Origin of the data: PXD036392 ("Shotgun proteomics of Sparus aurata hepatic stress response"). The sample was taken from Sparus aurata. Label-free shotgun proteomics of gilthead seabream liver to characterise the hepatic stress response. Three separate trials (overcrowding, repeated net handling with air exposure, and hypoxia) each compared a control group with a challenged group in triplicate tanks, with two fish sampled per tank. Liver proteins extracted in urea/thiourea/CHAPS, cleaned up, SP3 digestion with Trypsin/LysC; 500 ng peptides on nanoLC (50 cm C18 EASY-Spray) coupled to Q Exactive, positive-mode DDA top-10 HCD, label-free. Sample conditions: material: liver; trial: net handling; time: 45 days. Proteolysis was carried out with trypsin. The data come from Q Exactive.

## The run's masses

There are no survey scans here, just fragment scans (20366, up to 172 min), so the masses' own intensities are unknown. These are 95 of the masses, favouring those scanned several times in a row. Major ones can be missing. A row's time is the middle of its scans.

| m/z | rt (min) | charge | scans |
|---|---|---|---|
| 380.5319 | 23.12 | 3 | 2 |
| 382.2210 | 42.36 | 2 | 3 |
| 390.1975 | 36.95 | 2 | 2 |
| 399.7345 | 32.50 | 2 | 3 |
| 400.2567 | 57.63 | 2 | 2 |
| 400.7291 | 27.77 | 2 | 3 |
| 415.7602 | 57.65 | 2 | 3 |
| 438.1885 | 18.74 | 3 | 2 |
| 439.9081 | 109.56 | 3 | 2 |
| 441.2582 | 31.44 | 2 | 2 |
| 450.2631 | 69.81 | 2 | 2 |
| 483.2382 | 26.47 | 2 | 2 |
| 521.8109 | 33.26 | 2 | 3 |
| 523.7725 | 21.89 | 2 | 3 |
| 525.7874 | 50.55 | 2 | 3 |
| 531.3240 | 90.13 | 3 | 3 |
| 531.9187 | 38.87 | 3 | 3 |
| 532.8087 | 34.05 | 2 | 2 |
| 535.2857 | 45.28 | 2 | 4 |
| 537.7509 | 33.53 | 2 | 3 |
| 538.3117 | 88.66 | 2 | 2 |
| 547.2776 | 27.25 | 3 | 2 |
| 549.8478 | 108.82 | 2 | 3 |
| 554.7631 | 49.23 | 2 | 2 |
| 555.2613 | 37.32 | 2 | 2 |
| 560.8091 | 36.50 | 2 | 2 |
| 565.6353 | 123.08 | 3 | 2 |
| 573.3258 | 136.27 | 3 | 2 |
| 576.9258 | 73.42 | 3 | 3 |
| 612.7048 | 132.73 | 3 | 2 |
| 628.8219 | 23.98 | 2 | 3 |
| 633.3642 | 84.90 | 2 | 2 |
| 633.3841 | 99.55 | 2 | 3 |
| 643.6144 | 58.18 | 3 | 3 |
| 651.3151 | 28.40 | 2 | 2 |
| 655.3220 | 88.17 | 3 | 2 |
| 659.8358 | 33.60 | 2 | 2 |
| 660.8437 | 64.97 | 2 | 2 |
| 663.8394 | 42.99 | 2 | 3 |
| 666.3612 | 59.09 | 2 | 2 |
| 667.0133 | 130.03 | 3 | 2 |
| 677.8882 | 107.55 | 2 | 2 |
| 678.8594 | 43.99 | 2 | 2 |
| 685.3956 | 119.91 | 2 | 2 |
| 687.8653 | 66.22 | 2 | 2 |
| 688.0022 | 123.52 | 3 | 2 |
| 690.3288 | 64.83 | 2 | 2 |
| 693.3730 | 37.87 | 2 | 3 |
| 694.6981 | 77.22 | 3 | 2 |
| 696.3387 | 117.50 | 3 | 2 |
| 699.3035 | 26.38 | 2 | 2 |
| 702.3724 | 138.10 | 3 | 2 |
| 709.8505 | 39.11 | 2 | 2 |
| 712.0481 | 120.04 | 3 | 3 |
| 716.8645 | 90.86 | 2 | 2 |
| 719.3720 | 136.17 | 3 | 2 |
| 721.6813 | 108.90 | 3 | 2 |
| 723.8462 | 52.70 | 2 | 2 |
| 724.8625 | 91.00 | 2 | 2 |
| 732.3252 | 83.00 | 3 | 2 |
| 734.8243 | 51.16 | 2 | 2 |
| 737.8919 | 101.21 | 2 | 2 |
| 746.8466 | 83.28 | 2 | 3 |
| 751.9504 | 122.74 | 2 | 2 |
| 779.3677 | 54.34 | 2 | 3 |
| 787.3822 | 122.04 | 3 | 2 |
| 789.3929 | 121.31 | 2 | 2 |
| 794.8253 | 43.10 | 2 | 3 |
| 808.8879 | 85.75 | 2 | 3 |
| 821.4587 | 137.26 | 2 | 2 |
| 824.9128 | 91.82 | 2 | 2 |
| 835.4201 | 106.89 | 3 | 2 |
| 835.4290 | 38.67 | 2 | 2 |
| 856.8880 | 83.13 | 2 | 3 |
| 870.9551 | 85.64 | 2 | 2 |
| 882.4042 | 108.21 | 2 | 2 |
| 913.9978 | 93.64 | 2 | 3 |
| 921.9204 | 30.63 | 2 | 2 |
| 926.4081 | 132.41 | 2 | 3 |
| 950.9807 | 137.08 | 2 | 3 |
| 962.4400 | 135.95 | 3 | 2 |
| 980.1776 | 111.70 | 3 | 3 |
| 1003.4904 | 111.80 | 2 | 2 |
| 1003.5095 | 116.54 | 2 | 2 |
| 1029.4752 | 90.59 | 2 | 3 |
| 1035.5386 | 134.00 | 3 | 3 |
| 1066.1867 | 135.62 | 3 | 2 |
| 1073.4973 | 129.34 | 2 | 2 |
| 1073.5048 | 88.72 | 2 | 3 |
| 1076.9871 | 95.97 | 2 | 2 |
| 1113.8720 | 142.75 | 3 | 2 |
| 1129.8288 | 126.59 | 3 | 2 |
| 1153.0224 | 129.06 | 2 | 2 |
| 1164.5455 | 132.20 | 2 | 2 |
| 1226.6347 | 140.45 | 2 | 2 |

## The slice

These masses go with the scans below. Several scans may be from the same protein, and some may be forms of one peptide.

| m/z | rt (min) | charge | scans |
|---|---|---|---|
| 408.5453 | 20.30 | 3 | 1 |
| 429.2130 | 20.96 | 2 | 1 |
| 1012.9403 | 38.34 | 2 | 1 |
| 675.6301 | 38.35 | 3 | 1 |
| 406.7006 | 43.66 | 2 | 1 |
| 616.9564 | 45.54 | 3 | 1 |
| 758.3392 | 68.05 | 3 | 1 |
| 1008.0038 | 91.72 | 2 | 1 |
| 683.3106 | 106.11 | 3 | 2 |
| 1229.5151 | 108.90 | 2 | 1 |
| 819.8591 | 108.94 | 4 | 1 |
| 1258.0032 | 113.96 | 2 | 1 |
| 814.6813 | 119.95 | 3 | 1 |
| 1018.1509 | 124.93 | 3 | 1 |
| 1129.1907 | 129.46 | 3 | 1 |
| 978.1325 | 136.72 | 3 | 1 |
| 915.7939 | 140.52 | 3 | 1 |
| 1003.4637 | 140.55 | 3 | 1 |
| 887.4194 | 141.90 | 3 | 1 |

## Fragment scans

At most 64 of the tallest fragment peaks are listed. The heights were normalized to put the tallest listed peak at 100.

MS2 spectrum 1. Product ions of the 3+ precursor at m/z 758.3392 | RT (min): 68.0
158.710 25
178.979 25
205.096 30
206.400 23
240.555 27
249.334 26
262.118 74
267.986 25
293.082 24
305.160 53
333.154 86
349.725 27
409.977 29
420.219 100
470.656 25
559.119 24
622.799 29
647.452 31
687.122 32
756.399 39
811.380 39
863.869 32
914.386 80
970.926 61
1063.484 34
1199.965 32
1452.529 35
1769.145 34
Peptide: FGGAITNDVDDRSN[Deamidated]GAFDGSTR 65%; FGGAITN[Deamidated]DVDDRSNGAFDGSTR 15%
Same sequence; the site is what is uncertain.
From: Soluble scavenger receptor cysteine-rich domain-containing protein SSC5D (LOC115573554, A0A671VY82)
Ions assigned under the best match: [(420.219, "y_4"), (863.869, "y_16²⁺"), (914.386, "y_17²⁺"), (970.926, "y_18²⁺"), (205.096, "b_2"), (262.118, "b_3"), (333.154, "b_4"), (305.160, "a_4")]

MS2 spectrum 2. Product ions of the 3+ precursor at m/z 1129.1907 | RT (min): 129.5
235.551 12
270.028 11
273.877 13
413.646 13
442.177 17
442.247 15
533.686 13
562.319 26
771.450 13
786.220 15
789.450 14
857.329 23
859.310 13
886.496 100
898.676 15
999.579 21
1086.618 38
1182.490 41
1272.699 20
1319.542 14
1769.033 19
Peptide: C[Carbamidomethyl]MEGEHIPDIPC[Carbamidomethyl]TTVEDEWSIPQVSQSLK 90%
From: P-type phospholipid transporter (ABCA1, A0A671URA4)
Ions assigned: [(562.319, "y_5"), (789.450, "y_7"), (886.496, "y_8"), (999.579, "y_9"), (1086.618, "y_10"), (1272.699, "y_11"), (857.329, "b_7"), (1182.490, "b_10")]

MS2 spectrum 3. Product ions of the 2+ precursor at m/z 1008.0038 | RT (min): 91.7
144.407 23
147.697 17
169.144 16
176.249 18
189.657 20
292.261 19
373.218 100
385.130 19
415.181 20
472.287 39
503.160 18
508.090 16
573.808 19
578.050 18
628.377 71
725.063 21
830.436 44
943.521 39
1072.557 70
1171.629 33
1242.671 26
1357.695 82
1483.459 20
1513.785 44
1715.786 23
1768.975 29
Peptide: VAEDSGVDAVELSDGVVPTR 99%
From: P-type phospholipid transporter (ABCA1, A0A671URA4)
Ions assigned: [(373.218, "y_3"), (472.287, "y_4"), (628.377, "y_6"), (830.436, "y_8"), (943.521, "y_9"), (1072.557, "y_10"), (1171.629, "y_11"), (1242.671, "y_12"), (1357.695, "y_13"), (1513.785, "y_15"), (415.181, "b_4")]

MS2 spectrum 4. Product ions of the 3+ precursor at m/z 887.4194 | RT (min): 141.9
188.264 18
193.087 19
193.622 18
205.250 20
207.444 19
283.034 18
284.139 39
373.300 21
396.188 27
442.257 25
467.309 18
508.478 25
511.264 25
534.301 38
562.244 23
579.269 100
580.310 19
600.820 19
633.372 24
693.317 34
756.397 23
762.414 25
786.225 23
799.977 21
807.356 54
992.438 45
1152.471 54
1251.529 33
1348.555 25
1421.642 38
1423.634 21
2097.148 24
Peptide: AMPSAGTLPWVQGIVC[Carbamidomethyl]NANNPC[Carbamidomethyl]FR 90%
From: P-type phospholipid transporter (ABCA1, A0A671URA4)
Ions assigned: [(579.269, "y_4"), (693.317, "y_5"), (807.356, "y_6"), (992.438, "y_8"), (1152.471, "y_9"), (1251.529, "y_10"), (1421.642, "y_12"), (562.244, "y_4-NH3"), (284.139, "int PW"), (511.264, "int PWVQ")]

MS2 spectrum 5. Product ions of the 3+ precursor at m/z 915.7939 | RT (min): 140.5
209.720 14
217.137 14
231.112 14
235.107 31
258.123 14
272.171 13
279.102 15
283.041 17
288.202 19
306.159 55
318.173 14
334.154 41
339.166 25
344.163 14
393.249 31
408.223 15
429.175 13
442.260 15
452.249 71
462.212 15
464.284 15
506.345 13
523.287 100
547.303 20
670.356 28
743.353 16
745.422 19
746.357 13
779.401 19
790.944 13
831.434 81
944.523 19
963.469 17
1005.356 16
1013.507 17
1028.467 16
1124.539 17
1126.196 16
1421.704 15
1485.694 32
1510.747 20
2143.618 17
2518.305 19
Peptide: FWAGIVFPDITHGSSADLPPNVNYK 60%
From: P-type phospholipid transporter (ABCA1, A0A671URA4), if the peptide is right
Ions assigned: [(523.287, "y_4"), (831.434, "y_7"), (944.523, "y_8"), (334.154, "b_2"), (462.212, "b_4"), (1510.747, "b_14-H2O"), (306.159, "a_2"), (408.223, "int PPNV")]

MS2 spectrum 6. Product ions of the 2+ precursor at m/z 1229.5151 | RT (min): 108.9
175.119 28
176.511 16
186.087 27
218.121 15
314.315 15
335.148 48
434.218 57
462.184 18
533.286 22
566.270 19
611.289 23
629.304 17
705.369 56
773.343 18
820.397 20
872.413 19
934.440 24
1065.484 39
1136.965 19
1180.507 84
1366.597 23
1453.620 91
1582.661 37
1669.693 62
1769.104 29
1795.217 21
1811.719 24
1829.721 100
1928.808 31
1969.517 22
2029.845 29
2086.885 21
Peptide: GQWGTVC[Carbamidomethyl]SESWDMNDATVVC[Carbamidomethyl]R 99%
From: a variant or close relative of Soluble scavenger receptor cysteine-rich domain-containing protein SSC5D (LOC115573554, A0A671VY82)
Ions assigned: [(175.119, "y_1"), (335.148, "y_2"), (434.218, "y_3"), (533.286, "y_4"), (705.369, "y_6"), (820.397, "y_7"), (934.440, "y_8"), (1065.484, "y_9"), (1180.507, "y_10"), (1366.597, "y_11"), (1453.620, "y_12"), (1582.661, "y_13"), (1669.693, "y_14"), (1829.721, "y_15"), (1928.808, "y_16"), (2029.845, "y_17"), (1136.965, "y_19²⁺"), (186.087, "b_2"), (629.304, "b_6"), (1811.719, "y_15-H2O"), (611.289, "b_6-H2O")]

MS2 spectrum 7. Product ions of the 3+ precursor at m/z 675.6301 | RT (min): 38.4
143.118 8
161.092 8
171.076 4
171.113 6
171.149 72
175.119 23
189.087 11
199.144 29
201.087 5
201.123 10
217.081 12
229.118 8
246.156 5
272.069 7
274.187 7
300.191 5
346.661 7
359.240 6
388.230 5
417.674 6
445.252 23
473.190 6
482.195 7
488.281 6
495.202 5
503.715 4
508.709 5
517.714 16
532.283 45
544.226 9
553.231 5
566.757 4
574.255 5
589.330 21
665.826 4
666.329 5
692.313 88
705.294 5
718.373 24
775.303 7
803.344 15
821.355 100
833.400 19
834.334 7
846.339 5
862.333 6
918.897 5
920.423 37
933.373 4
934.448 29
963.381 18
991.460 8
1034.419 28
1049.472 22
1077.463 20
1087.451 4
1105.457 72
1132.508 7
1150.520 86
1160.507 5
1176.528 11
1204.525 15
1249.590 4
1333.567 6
Peptide: TSNDRMEEAAVEC[Carbamidomethyl]SGNVR 99%
From: Soluble scavenger receptor cysteine-rich domain-containing protein SSC5D (LOC115573554, A0A671VY82)
Ions assigned: [(175.119, "y_1"), (274.187, "y_2"), (388.230, "y_3"), (445.252, "y_4"), (532.283, "y_5"), (692.313, "y_6"), (346.661, "y_6²⁺"), (821.355, "y_7"), (920.423, "y_8"), (991.460, "y_9"), (918.897, "y_16²⁺"), (189.087, "b_2"), (574.255, "b_5"), (705.294, "b_6"), (834.334, "b_7"), (417.674, "b_7²⁺"), (963.381, "b_8"), (482.195, "b_8²⁺"), (1034.419, "b_9"), (517.714, "b_9²⁺"), (1105.457, "b_10"), (553.231, "b_10²⁺"), (1204.525, "b_11"), (1333.567, "b_12"), (803.344, "y_7-H2O"), (171.076, "b_2-H2O"), (473.190, "b_8-H2O²⁺"), (508.709, "b_9-H2O²⁺"), (1087.451, "b_10-H2O"), (544.226, "b_10-H2O²⁺"), (161.092, "a_2"), (1077.463, "a_10"), (1176.528, "a_11"), (143.118, "int AV-CO"), (171.113, "int AV"), (201.087, "int EA"), (201.123, "int VE-CO"), (229.118, "int VE")]
Probably mixed in: VVTDTDETELAR [z=2] - b_2 199.144, y_2 246.156, b_3 300.191, y_3 359.240, y_4 488.281, y_5 589.330, y_6 718.373, y_7 833.400, y_8 934.448, y_9 1049.472, y_10 1150.520, y_11 1249.590

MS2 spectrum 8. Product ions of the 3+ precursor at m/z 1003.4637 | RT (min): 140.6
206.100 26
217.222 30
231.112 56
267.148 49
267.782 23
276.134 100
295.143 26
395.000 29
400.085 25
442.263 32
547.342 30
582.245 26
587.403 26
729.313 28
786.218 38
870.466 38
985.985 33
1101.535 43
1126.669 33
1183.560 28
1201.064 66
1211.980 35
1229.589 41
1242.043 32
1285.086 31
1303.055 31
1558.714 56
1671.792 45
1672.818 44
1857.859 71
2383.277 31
Peptide: GAFFGEGNEEIWLDDVQC[Carbamidomethyl]AGHESSLLK 90%
From: a variant or close relative of Soluble scavenger receptor cysteine-rich domain-containing protein SSC5D (LOC115573554, A0A671VY82)
Ions assigned: [(547.342, "y_5"), (870.466, "y_8"), (1101.535, "y_10"), (1229.589, "y_11"), (1558.714, "y_14"), (1671.792, "y_15"), (1857.859, "y_16"), (985.985, "y_17²⁺"), (276.134, "b_3"), (1285.086, "y_23-NH3²⁺"), (267.148, "int FF-CO"), (295.143, "int FF")]

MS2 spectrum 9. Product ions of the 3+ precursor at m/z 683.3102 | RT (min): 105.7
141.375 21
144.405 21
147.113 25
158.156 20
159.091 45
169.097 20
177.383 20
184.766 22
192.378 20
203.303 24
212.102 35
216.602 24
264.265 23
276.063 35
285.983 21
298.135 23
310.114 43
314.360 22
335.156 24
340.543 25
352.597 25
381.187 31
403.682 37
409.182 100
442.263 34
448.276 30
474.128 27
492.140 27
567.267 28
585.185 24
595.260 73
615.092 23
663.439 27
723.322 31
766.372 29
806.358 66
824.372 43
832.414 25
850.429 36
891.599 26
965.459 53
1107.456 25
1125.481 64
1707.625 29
Peptide: HGDVWQTVC[Carbamidomethyl]DTDWTLSK 99%
From: Soluble scavenger receptor cysteine-rich domain-containing protein SSC5D (LOC115573554, A0A671VY82)
Ions assigned: [(147.113, "y_1"), (448.276, "y_4"), (850.429, "y_7"), (965.459, "y_8"), (1125.481, "y_9"), (310.114, "b_3"), (409.182, "b_4"), (595.260, "b_5"), (298.135, "b_5²⁺"), (723.322, "b_6"), (824.372, "b_7"), (832.414, "y_7-H2O"), (806.358, "b_7-H2O"), (403.682, "b_7-H2O²⁺"), (381.187, "a_4"), (567.267, "a_5"), (276.063, "int C[Carbamidomethyl]D"), (492.140, "int C[Carbamidomethyl]DTD"), (159.091, "imm W")]

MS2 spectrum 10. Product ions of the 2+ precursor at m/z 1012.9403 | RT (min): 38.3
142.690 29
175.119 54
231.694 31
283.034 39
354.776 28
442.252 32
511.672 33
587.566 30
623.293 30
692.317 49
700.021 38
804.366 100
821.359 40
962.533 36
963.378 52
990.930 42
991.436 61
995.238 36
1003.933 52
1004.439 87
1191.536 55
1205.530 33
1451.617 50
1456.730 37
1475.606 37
The same neutral mass as scan 7, in a different charge state and at about the same time. Recurring here: that scan's b_8, y_1, y_6 and y_7.
Peptide: TSNDRMEEAAVEC[Carbamidomethyl]SGNVR 90%
From: Soluble scavenger receptor cysteine-rich domain-containing protein SSC5D (LOC115573554, A0A671VY82)
Ions assigned: [(175.119, "y_1"), (692.317, "y_6"), (821.359, "y_7"), (1191.536, "y_11"), (1451.617, "y_13"), (804.366, "y_14²⁺"), (963.378, "b_8"), (1475.606, "b_13-H2O"), (1003.933, "p-H2O²⁺"), (1004.439, "p-NH3²⁺")]

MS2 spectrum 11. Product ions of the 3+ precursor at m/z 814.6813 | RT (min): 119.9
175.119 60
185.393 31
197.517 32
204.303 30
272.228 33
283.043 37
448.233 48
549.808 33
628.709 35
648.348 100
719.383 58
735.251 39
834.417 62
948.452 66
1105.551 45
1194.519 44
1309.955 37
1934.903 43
Peptide: GQWGTVC[Carbamidomethyl]GESWDMNDATVLC[Carbamidomethyl]R 90%
From: Soluble scavenger receptor cysteine-rich domain-containing protein SSC5D (LOC115573554, A0A671VY82)
Ions assigned: [(175.119, "y_1"), (448.233, "y_3"), (648.348, "y_5"), (719.383, "y_6"), (834.417, "y_7"), (948.452, "y_8"), (1194.519, "y_10")]

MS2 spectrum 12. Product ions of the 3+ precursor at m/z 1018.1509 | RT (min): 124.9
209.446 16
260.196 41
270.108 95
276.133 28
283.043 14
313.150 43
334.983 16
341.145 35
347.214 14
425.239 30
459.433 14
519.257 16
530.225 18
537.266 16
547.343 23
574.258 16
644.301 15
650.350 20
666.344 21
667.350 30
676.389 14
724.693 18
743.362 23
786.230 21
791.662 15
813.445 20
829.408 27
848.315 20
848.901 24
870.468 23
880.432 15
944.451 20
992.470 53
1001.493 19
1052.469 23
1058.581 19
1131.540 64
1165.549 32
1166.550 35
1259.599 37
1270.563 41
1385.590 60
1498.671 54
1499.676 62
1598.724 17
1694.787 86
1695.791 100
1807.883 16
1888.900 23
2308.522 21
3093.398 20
Peptide: GAFFGEGKEEIWLDDVQC[Carbamidomethyl]TGHESSLLK 90%
From: Soluble scavenger receptor cysteine-rich domain-containing protein SSC5D (LOC115573554, A0A671VY82)
Ions assigned: [(260.196, "y_2"), (547.343, "y_5"), (676.389, "y_6"), (813.445, "y_7"), (870.468, "y_8"), (1131.540, "y_10"), (1259.599, "y_11"), (944.451, "y_16²⁺"), (276.133, "b_3"), (1052.469, "b_10"), (1165.549, "b_11"), (1694.787, "b_15"), (992.470, "y_17-NH3²⁺"), (530.225, "int WLDD"), (1166.550, "b_11 isotope"), (1695.791, "b_15 isotope")]

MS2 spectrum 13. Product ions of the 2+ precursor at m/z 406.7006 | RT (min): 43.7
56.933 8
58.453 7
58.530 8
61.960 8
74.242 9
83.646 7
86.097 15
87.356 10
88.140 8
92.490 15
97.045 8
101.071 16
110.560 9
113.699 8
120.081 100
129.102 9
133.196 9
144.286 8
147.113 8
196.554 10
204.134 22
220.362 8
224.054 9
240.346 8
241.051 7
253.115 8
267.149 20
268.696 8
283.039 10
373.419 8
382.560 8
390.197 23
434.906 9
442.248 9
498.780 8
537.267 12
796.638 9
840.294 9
Peptide: GAFFGEGK 98%
From: Soluble scavenger receptor cysteine-rich domain-containing protein SSC5D (LOC115573554, A0A671VY82)
Ions assigned: [(147.113, "y_1"), (204.134, "y_2"), (390.197, "y_4"), (537.267, "y_5"), (129.102, "y_1-H2O"), (101.071, "a_2"), (120.081, "imm F")]

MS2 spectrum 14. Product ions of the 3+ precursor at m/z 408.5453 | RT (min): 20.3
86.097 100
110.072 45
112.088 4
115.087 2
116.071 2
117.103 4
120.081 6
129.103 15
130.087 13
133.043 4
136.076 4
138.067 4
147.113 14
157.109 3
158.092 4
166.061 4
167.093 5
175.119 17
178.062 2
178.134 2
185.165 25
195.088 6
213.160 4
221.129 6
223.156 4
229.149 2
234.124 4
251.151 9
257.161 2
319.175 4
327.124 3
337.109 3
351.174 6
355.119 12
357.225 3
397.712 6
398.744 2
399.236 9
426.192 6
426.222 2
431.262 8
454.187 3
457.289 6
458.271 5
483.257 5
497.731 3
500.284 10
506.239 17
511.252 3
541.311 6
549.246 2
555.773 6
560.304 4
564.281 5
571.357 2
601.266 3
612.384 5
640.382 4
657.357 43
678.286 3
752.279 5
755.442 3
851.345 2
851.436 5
Peptide: IVC[Carbamidomethyl]GHPEGGGLK 99%
From: P-type phospholipid transporter (ABCA1, A0A671URA4)
Ions assigned: [(147.113, "y_1"), (431.262, "y_5"), (560.304, "y_6"), (657.357, "y_7"), (397.712, "y_8²⁺"), (851.436, "y_9"), (426.222, "y_9²⁺"), (506.239, "y_10²⁺"), (555.773, "y_11²⁺"), (213.160, "b_2"), (129.103, "y_1-H2O"), (130.087, "y_1-NH3"), (185.165, "a_2"), (167.093, "int GH-CO"), (195.088, "int GH"), (355.119, "int C[Carbamidomethyl]GH"), (454.187, "int VC[Carbamidomethyl]GH"), (511.252, "int PEGGGL"), (86.097, "imm L/I"), (110.072, "imm H"), (133.043, "imm C(cam)")]

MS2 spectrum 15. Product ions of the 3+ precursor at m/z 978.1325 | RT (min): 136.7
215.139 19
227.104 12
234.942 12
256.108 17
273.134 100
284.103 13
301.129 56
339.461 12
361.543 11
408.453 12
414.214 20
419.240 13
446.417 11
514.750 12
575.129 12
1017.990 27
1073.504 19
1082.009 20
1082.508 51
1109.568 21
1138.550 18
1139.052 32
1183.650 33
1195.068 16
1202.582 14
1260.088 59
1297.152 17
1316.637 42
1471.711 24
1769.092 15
Peptide: NWIDQIEC[Carbamidomethyl]NGLESTLAQC[Carbamidomethyl]PQRPFR 90%
From: Soluble scavenger receptor cysteine-rich domain-containing protein SSC5D (LOC115573554, A0A671VY82)
Ions assigned: [(419.240, "y_3"), (1082.009, "y_18²⁺"), (1138.550, "y_19²⁺"), (1202.582, "y_20²⁺"), (1260.088, "y_21²⁺"), (1316.637, "y_22²⁺"), (301.129, "b_2"), (414.214, "b_3"), (1073.504, "y_18-NH3²⁺"), (284.103, "b_2-NH3"), (273.134, "a_2"), (215.139, "int TL"), (1139.052, "y_19²⁺ isotope")]

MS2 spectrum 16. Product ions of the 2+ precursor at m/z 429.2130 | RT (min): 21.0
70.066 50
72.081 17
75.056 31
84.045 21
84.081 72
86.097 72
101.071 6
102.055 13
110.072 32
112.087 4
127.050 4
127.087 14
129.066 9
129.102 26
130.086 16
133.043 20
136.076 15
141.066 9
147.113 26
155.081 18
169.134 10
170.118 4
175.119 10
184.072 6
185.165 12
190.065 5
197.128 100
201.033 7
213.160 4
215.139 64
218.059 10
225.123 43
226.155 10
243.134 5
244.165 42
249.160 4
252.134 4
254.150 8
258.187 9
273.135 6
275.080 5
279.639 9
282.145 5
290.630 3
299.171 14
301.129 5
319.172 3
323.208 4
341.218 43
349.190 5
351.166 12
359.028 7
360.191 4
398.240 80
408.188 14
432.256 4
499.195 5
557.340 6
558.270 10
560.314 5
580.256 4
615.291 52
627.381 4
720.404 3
Peptide: ELGC[Carbamidomethyl]GPPK 99%
From: Soluble scavenger receptor cysteine-rich domain-containing protein SSC5D (LOC115573554, A0A671VY82)
Ions assigned: [(147.113, "y_1"), (244.165, "y_2"), (341.218, "y_3"), (398.240, "y_4"), (558.270, "y_5"), (279.639, "y_5²⁺"), (615.291, "y_6"), (243.134, "b_2"), (129.102, "y_1-H2O"), (130.086, "y_1-NH3"), (226.155, "y_2-H2O"), (323.208, "y_3-H2O"), (225.123, "b_2-H2O"), (282.145, "b_3-H2O"), (499.195, "b_5-H2O"), (102.055, "a_1"), (215.139, "a_2"), (127.087, "int GP-CO"), (155.081, "int GP"), (190.065, "int GC[Carbamidomethyl]-CO"), (218.059, "int GC[Carbamidomethyl]"), (252.134, "int GPP"), (275.080, "int GC[Carbamidomethyl]G"), (70.066, "imm P"), (84.045, "imm E-H2O"), (84.081, "imm K-NH3"), (86.097, "imm L/I"), (133.043, "imm C(cam)")]

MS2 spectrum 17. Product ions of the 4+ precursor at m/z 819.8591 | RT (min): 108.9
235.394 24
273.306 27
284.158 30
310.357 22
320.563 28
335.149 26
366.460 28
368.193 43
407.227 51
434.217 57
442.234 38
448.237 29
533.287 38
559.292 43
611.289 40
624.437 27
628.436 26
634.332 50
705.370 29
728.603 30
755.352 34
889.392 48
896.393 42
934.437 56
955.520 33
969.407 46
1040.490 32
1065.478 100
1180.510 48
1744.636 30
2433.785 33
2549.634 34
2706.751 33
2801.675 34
Peptide: VEVMHDGQWGTVC[Carbamidomethyl]DDEWDLRDAEVVC[Carbamidomethyl]R 90%
From: Soluble scavenger receptor cysteine-rich domain-containing protein SSC5D (LOC115573554, A0A671VY82)
Ions assigned: [(335.149, "y_2"), (434.217, "y_3"), (533.287, "y_4"), (559.292, "y_9²⁺"), (889.392, "y_14²⁺"), (969.407, "y_15²⁺"), (896.393, "b_8")]

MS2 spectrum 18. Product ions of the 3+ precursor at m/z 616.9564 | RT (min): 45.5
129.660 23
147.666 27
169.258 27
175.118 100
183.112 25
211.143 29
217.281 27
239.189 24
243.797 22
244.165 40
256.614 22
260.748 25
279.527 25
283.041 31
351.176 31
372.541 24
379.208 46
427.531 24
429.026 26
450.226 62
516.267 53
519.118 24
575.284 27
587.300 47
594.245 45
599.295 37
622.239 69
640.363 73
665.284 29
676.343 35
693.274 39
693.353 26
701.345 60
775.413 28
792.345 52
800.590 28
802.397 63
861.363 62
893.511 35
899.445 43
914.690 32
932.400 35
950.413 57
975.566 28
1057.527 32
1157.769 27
Peptide: [Gln->pyro-Glu]-QVGC[Carbamidomethyl]GHAVSAPTNAHFGR 99%
From: a variant or close relative of Soluble scavenger receptor cysteine-rich domain-containing protein SSC5D (LOC115573554, A0A671VY82)
Ions assigned: [(175.118, "y_1"), (379.208, "y_3"), (516.267, "y_4"), (587.300, "y_5"), (701.345, "y_6"), (351.176, "y_6²⁺"), (802.397, "y_7"), (899.445, "y_8"), (450.226, "y_8²⁺"), (622.239, "b_6"), (693.274, "b_7"), (792.345, "b_8"), (950.413, "b_10"), (861.363, "b_9-H2O"), (932.400, "b_10-H2O"), (183.112, "a_2"), (594.245, "a_6"), (665.284, "a_7")]

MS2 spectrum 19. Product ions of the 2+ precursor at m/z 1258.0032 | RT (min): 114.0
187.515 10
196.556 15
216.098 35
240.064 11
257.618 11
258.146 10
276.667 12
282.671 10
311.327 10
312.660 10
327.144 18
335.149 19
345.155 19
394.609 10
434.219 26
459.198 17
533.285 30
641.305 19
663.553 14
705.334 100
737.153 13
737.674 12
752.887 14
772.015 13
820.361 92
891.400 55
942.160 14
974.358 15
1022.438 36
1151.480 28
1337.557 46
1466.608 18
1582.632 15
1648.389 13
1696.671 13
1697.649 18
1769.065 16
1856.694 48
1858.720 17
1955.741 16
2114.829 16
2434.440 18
Peptide: SQWGTVC[Carbamidomethyl]DDEWEMAN[Deamidated]GDVVC[Carbamidomethyl]R 99%
From: Soluble scavenger receptor cysteine-rich domain-containing protein SSC5D (LOC115573554, A0A671VY82)
Ions assigned: [(335.149, "y_2"), (434.219, "y_3"), (533.285, "y_4"), (705.334, "y_6"), (820.361, "y_7"), (891.400, "y_8"), (1022.438, "y_9"), (1151.480, "y_10"), (1337.557, "y_11"), (1466.608, "y_12"), (1696.671, "y_14"), (1856.694, "y_15"), (1955.741, "y_16"), (216.098, "b_2"), (459.198, "b_4"), (641.305, "b_6-H2O"), (258.146, "int GTV"), (327.144, "int WGT-H2O"), (345.155, "int WGT")]

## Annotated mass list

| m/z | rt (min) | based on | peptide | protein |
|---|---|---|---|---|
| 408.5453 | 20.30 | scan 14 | IVC[Carbamidomethyl]GHPEGGGLK | ABCA1 |
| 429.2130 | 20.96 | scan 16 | ELGC[Carbamidomethyl]GPPK | Soluble scavenger receptor cysteine-rich domain-containing protein SSC5D (A0A671VY82) |
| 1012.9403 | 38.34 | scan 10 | TSNDRMEEAAVEC[Carbamidomethyl]SGNVR | Soluble scavenger receptor cysteine-rich domain-containing protein SSC5D (A0A671VY82) |
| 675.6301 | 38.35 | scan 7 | TSNDRMEEAAVEC[Carbamidomethyl]SGNVR | Soluble scavenger receptor cysteine-rich domain-containing protein SSC5D (A0A671VY82) |
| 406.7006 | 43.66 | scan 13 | GAFFGEGK | Soluble scavenger receptor cysteine-rich domain-containing protein SSC5D (A0A671VY82) |
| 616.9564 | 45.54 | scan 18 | [Gln->pyro-Glu]-QVGC[Carbamidomethyl]GHAVSAPTNAHFGR | a variant or close relative of Soluble scavenger receptor cysteine-rich domain-containing protein SSC5D (A0A671VY82) |
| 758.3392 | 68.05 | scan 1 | FGGAITNDVDDRSN[Deamidated]GAFDGSTR (site uncertain) | Soluble scavenger receptor cysteine-rich domain-containing protein SSC5D (A0A671VY82) |
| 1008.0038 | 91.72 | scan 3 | VAEDSGVDAVELSDGVVPTR | ABCA1 |
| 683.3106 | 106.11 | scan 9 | HGDVWQTVC[Carbamidomethyl]DTDWTLSK | Soluble scavenger receptor cysteine-rich domain-containing protein SSC5D (A0A671VY82) |
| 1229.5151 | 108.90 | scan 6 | GQWGTVC[Carbamidomethyl]SESWDMNDATVVC[Carbamidomethyl]R | a variant or close relative of Soluble scavenger receptor cysteine-rich domain-containing protein SSC5D (A0A671VY82) |
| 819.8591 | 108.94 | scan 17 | VEVMHDGQWGTVC[Carbamidomethyl]DDEWDLRDAEVVC[Carbamidomethyl]R | Soluble scavenger receptor cysteine-rich domain-containing protein SSC5D (A0A671VY82) |
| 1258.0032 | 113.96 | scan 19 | SQWGTVC[Carbamidomethyl]DDEWEMAN[Deamidated]GDVVC[Carbamidomethyl]R | Soluble scavenger receptor cysteine-rich domain-containing protein SSC5D (A0A671VY82) |
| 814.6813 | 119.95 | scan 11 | GQWGTVC[Carbamidomethyl]GESWDMNDATVLC[Carbamidomethyl]R | Soluble scavenger receptor cysteine-rich domain-containing protein SSC5D (A0A671VY82) |
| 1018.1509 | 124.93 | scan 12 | GAFFGEGKEEIWLDDVQC[Carbamidomethyl]TGHESSLLK | Soluble scavenger receptor cysteine-rich domain-containing protein SSC5D (A0A671VY82) |
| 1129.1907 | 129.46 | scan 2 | C[Carbamidomethyl]MEGEHIPDIPC[Carbamidomethyl]TTVEDEWSIPQVSQSLK | ABCA1 |
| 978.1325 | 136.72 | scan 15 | NWIDQIEC[Carbamidomethyl]NGLESTLAQC[Carbamidomethyl]PQRPFR | Soluble scavenger receptor cysteine-rich domain-containing protein SSC5D (A0A671VY82) |
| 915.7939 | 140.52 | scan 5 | FWAGIVFPDITHGSSADLPPNVNYK (uncertain) | ABCA1, if the peptide is right |
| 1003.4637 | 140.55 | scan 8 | GAFFGEGNEEIWLDDVQC[Carbamidomethyl]AGHESSLLK | a variant or close relative of Soluble scavenger receptor cysteine-rich domain-containing protein SSC5D (A0A671VY82) |
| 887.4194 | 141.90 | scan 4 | AMPSAGTLPWVQGIVC[Carbamidomethyl]NANNPC[Carbamidomethyl]FR | ABCA1 |

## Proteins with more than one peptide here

- Scans 1, 6, 7, 8, 9, 10, 11, 12, 13, 15, 16, 17, 18 and 19: 13 peptides of Soluble scavenger receptor cysteine-rich domain-containing protein SSC5D (LOC115573554, A0A671VY82) or of its close relatives.
- Scans 2, 3, 4 and 14: 4 peptides of P-type phospholipid transporter (ABCA1, A0A671URA4). These scans cover residues 60-83, 310-321, 1277-1296 and 1445-1473 of its 2288 residues. Scan 5 may belong here too.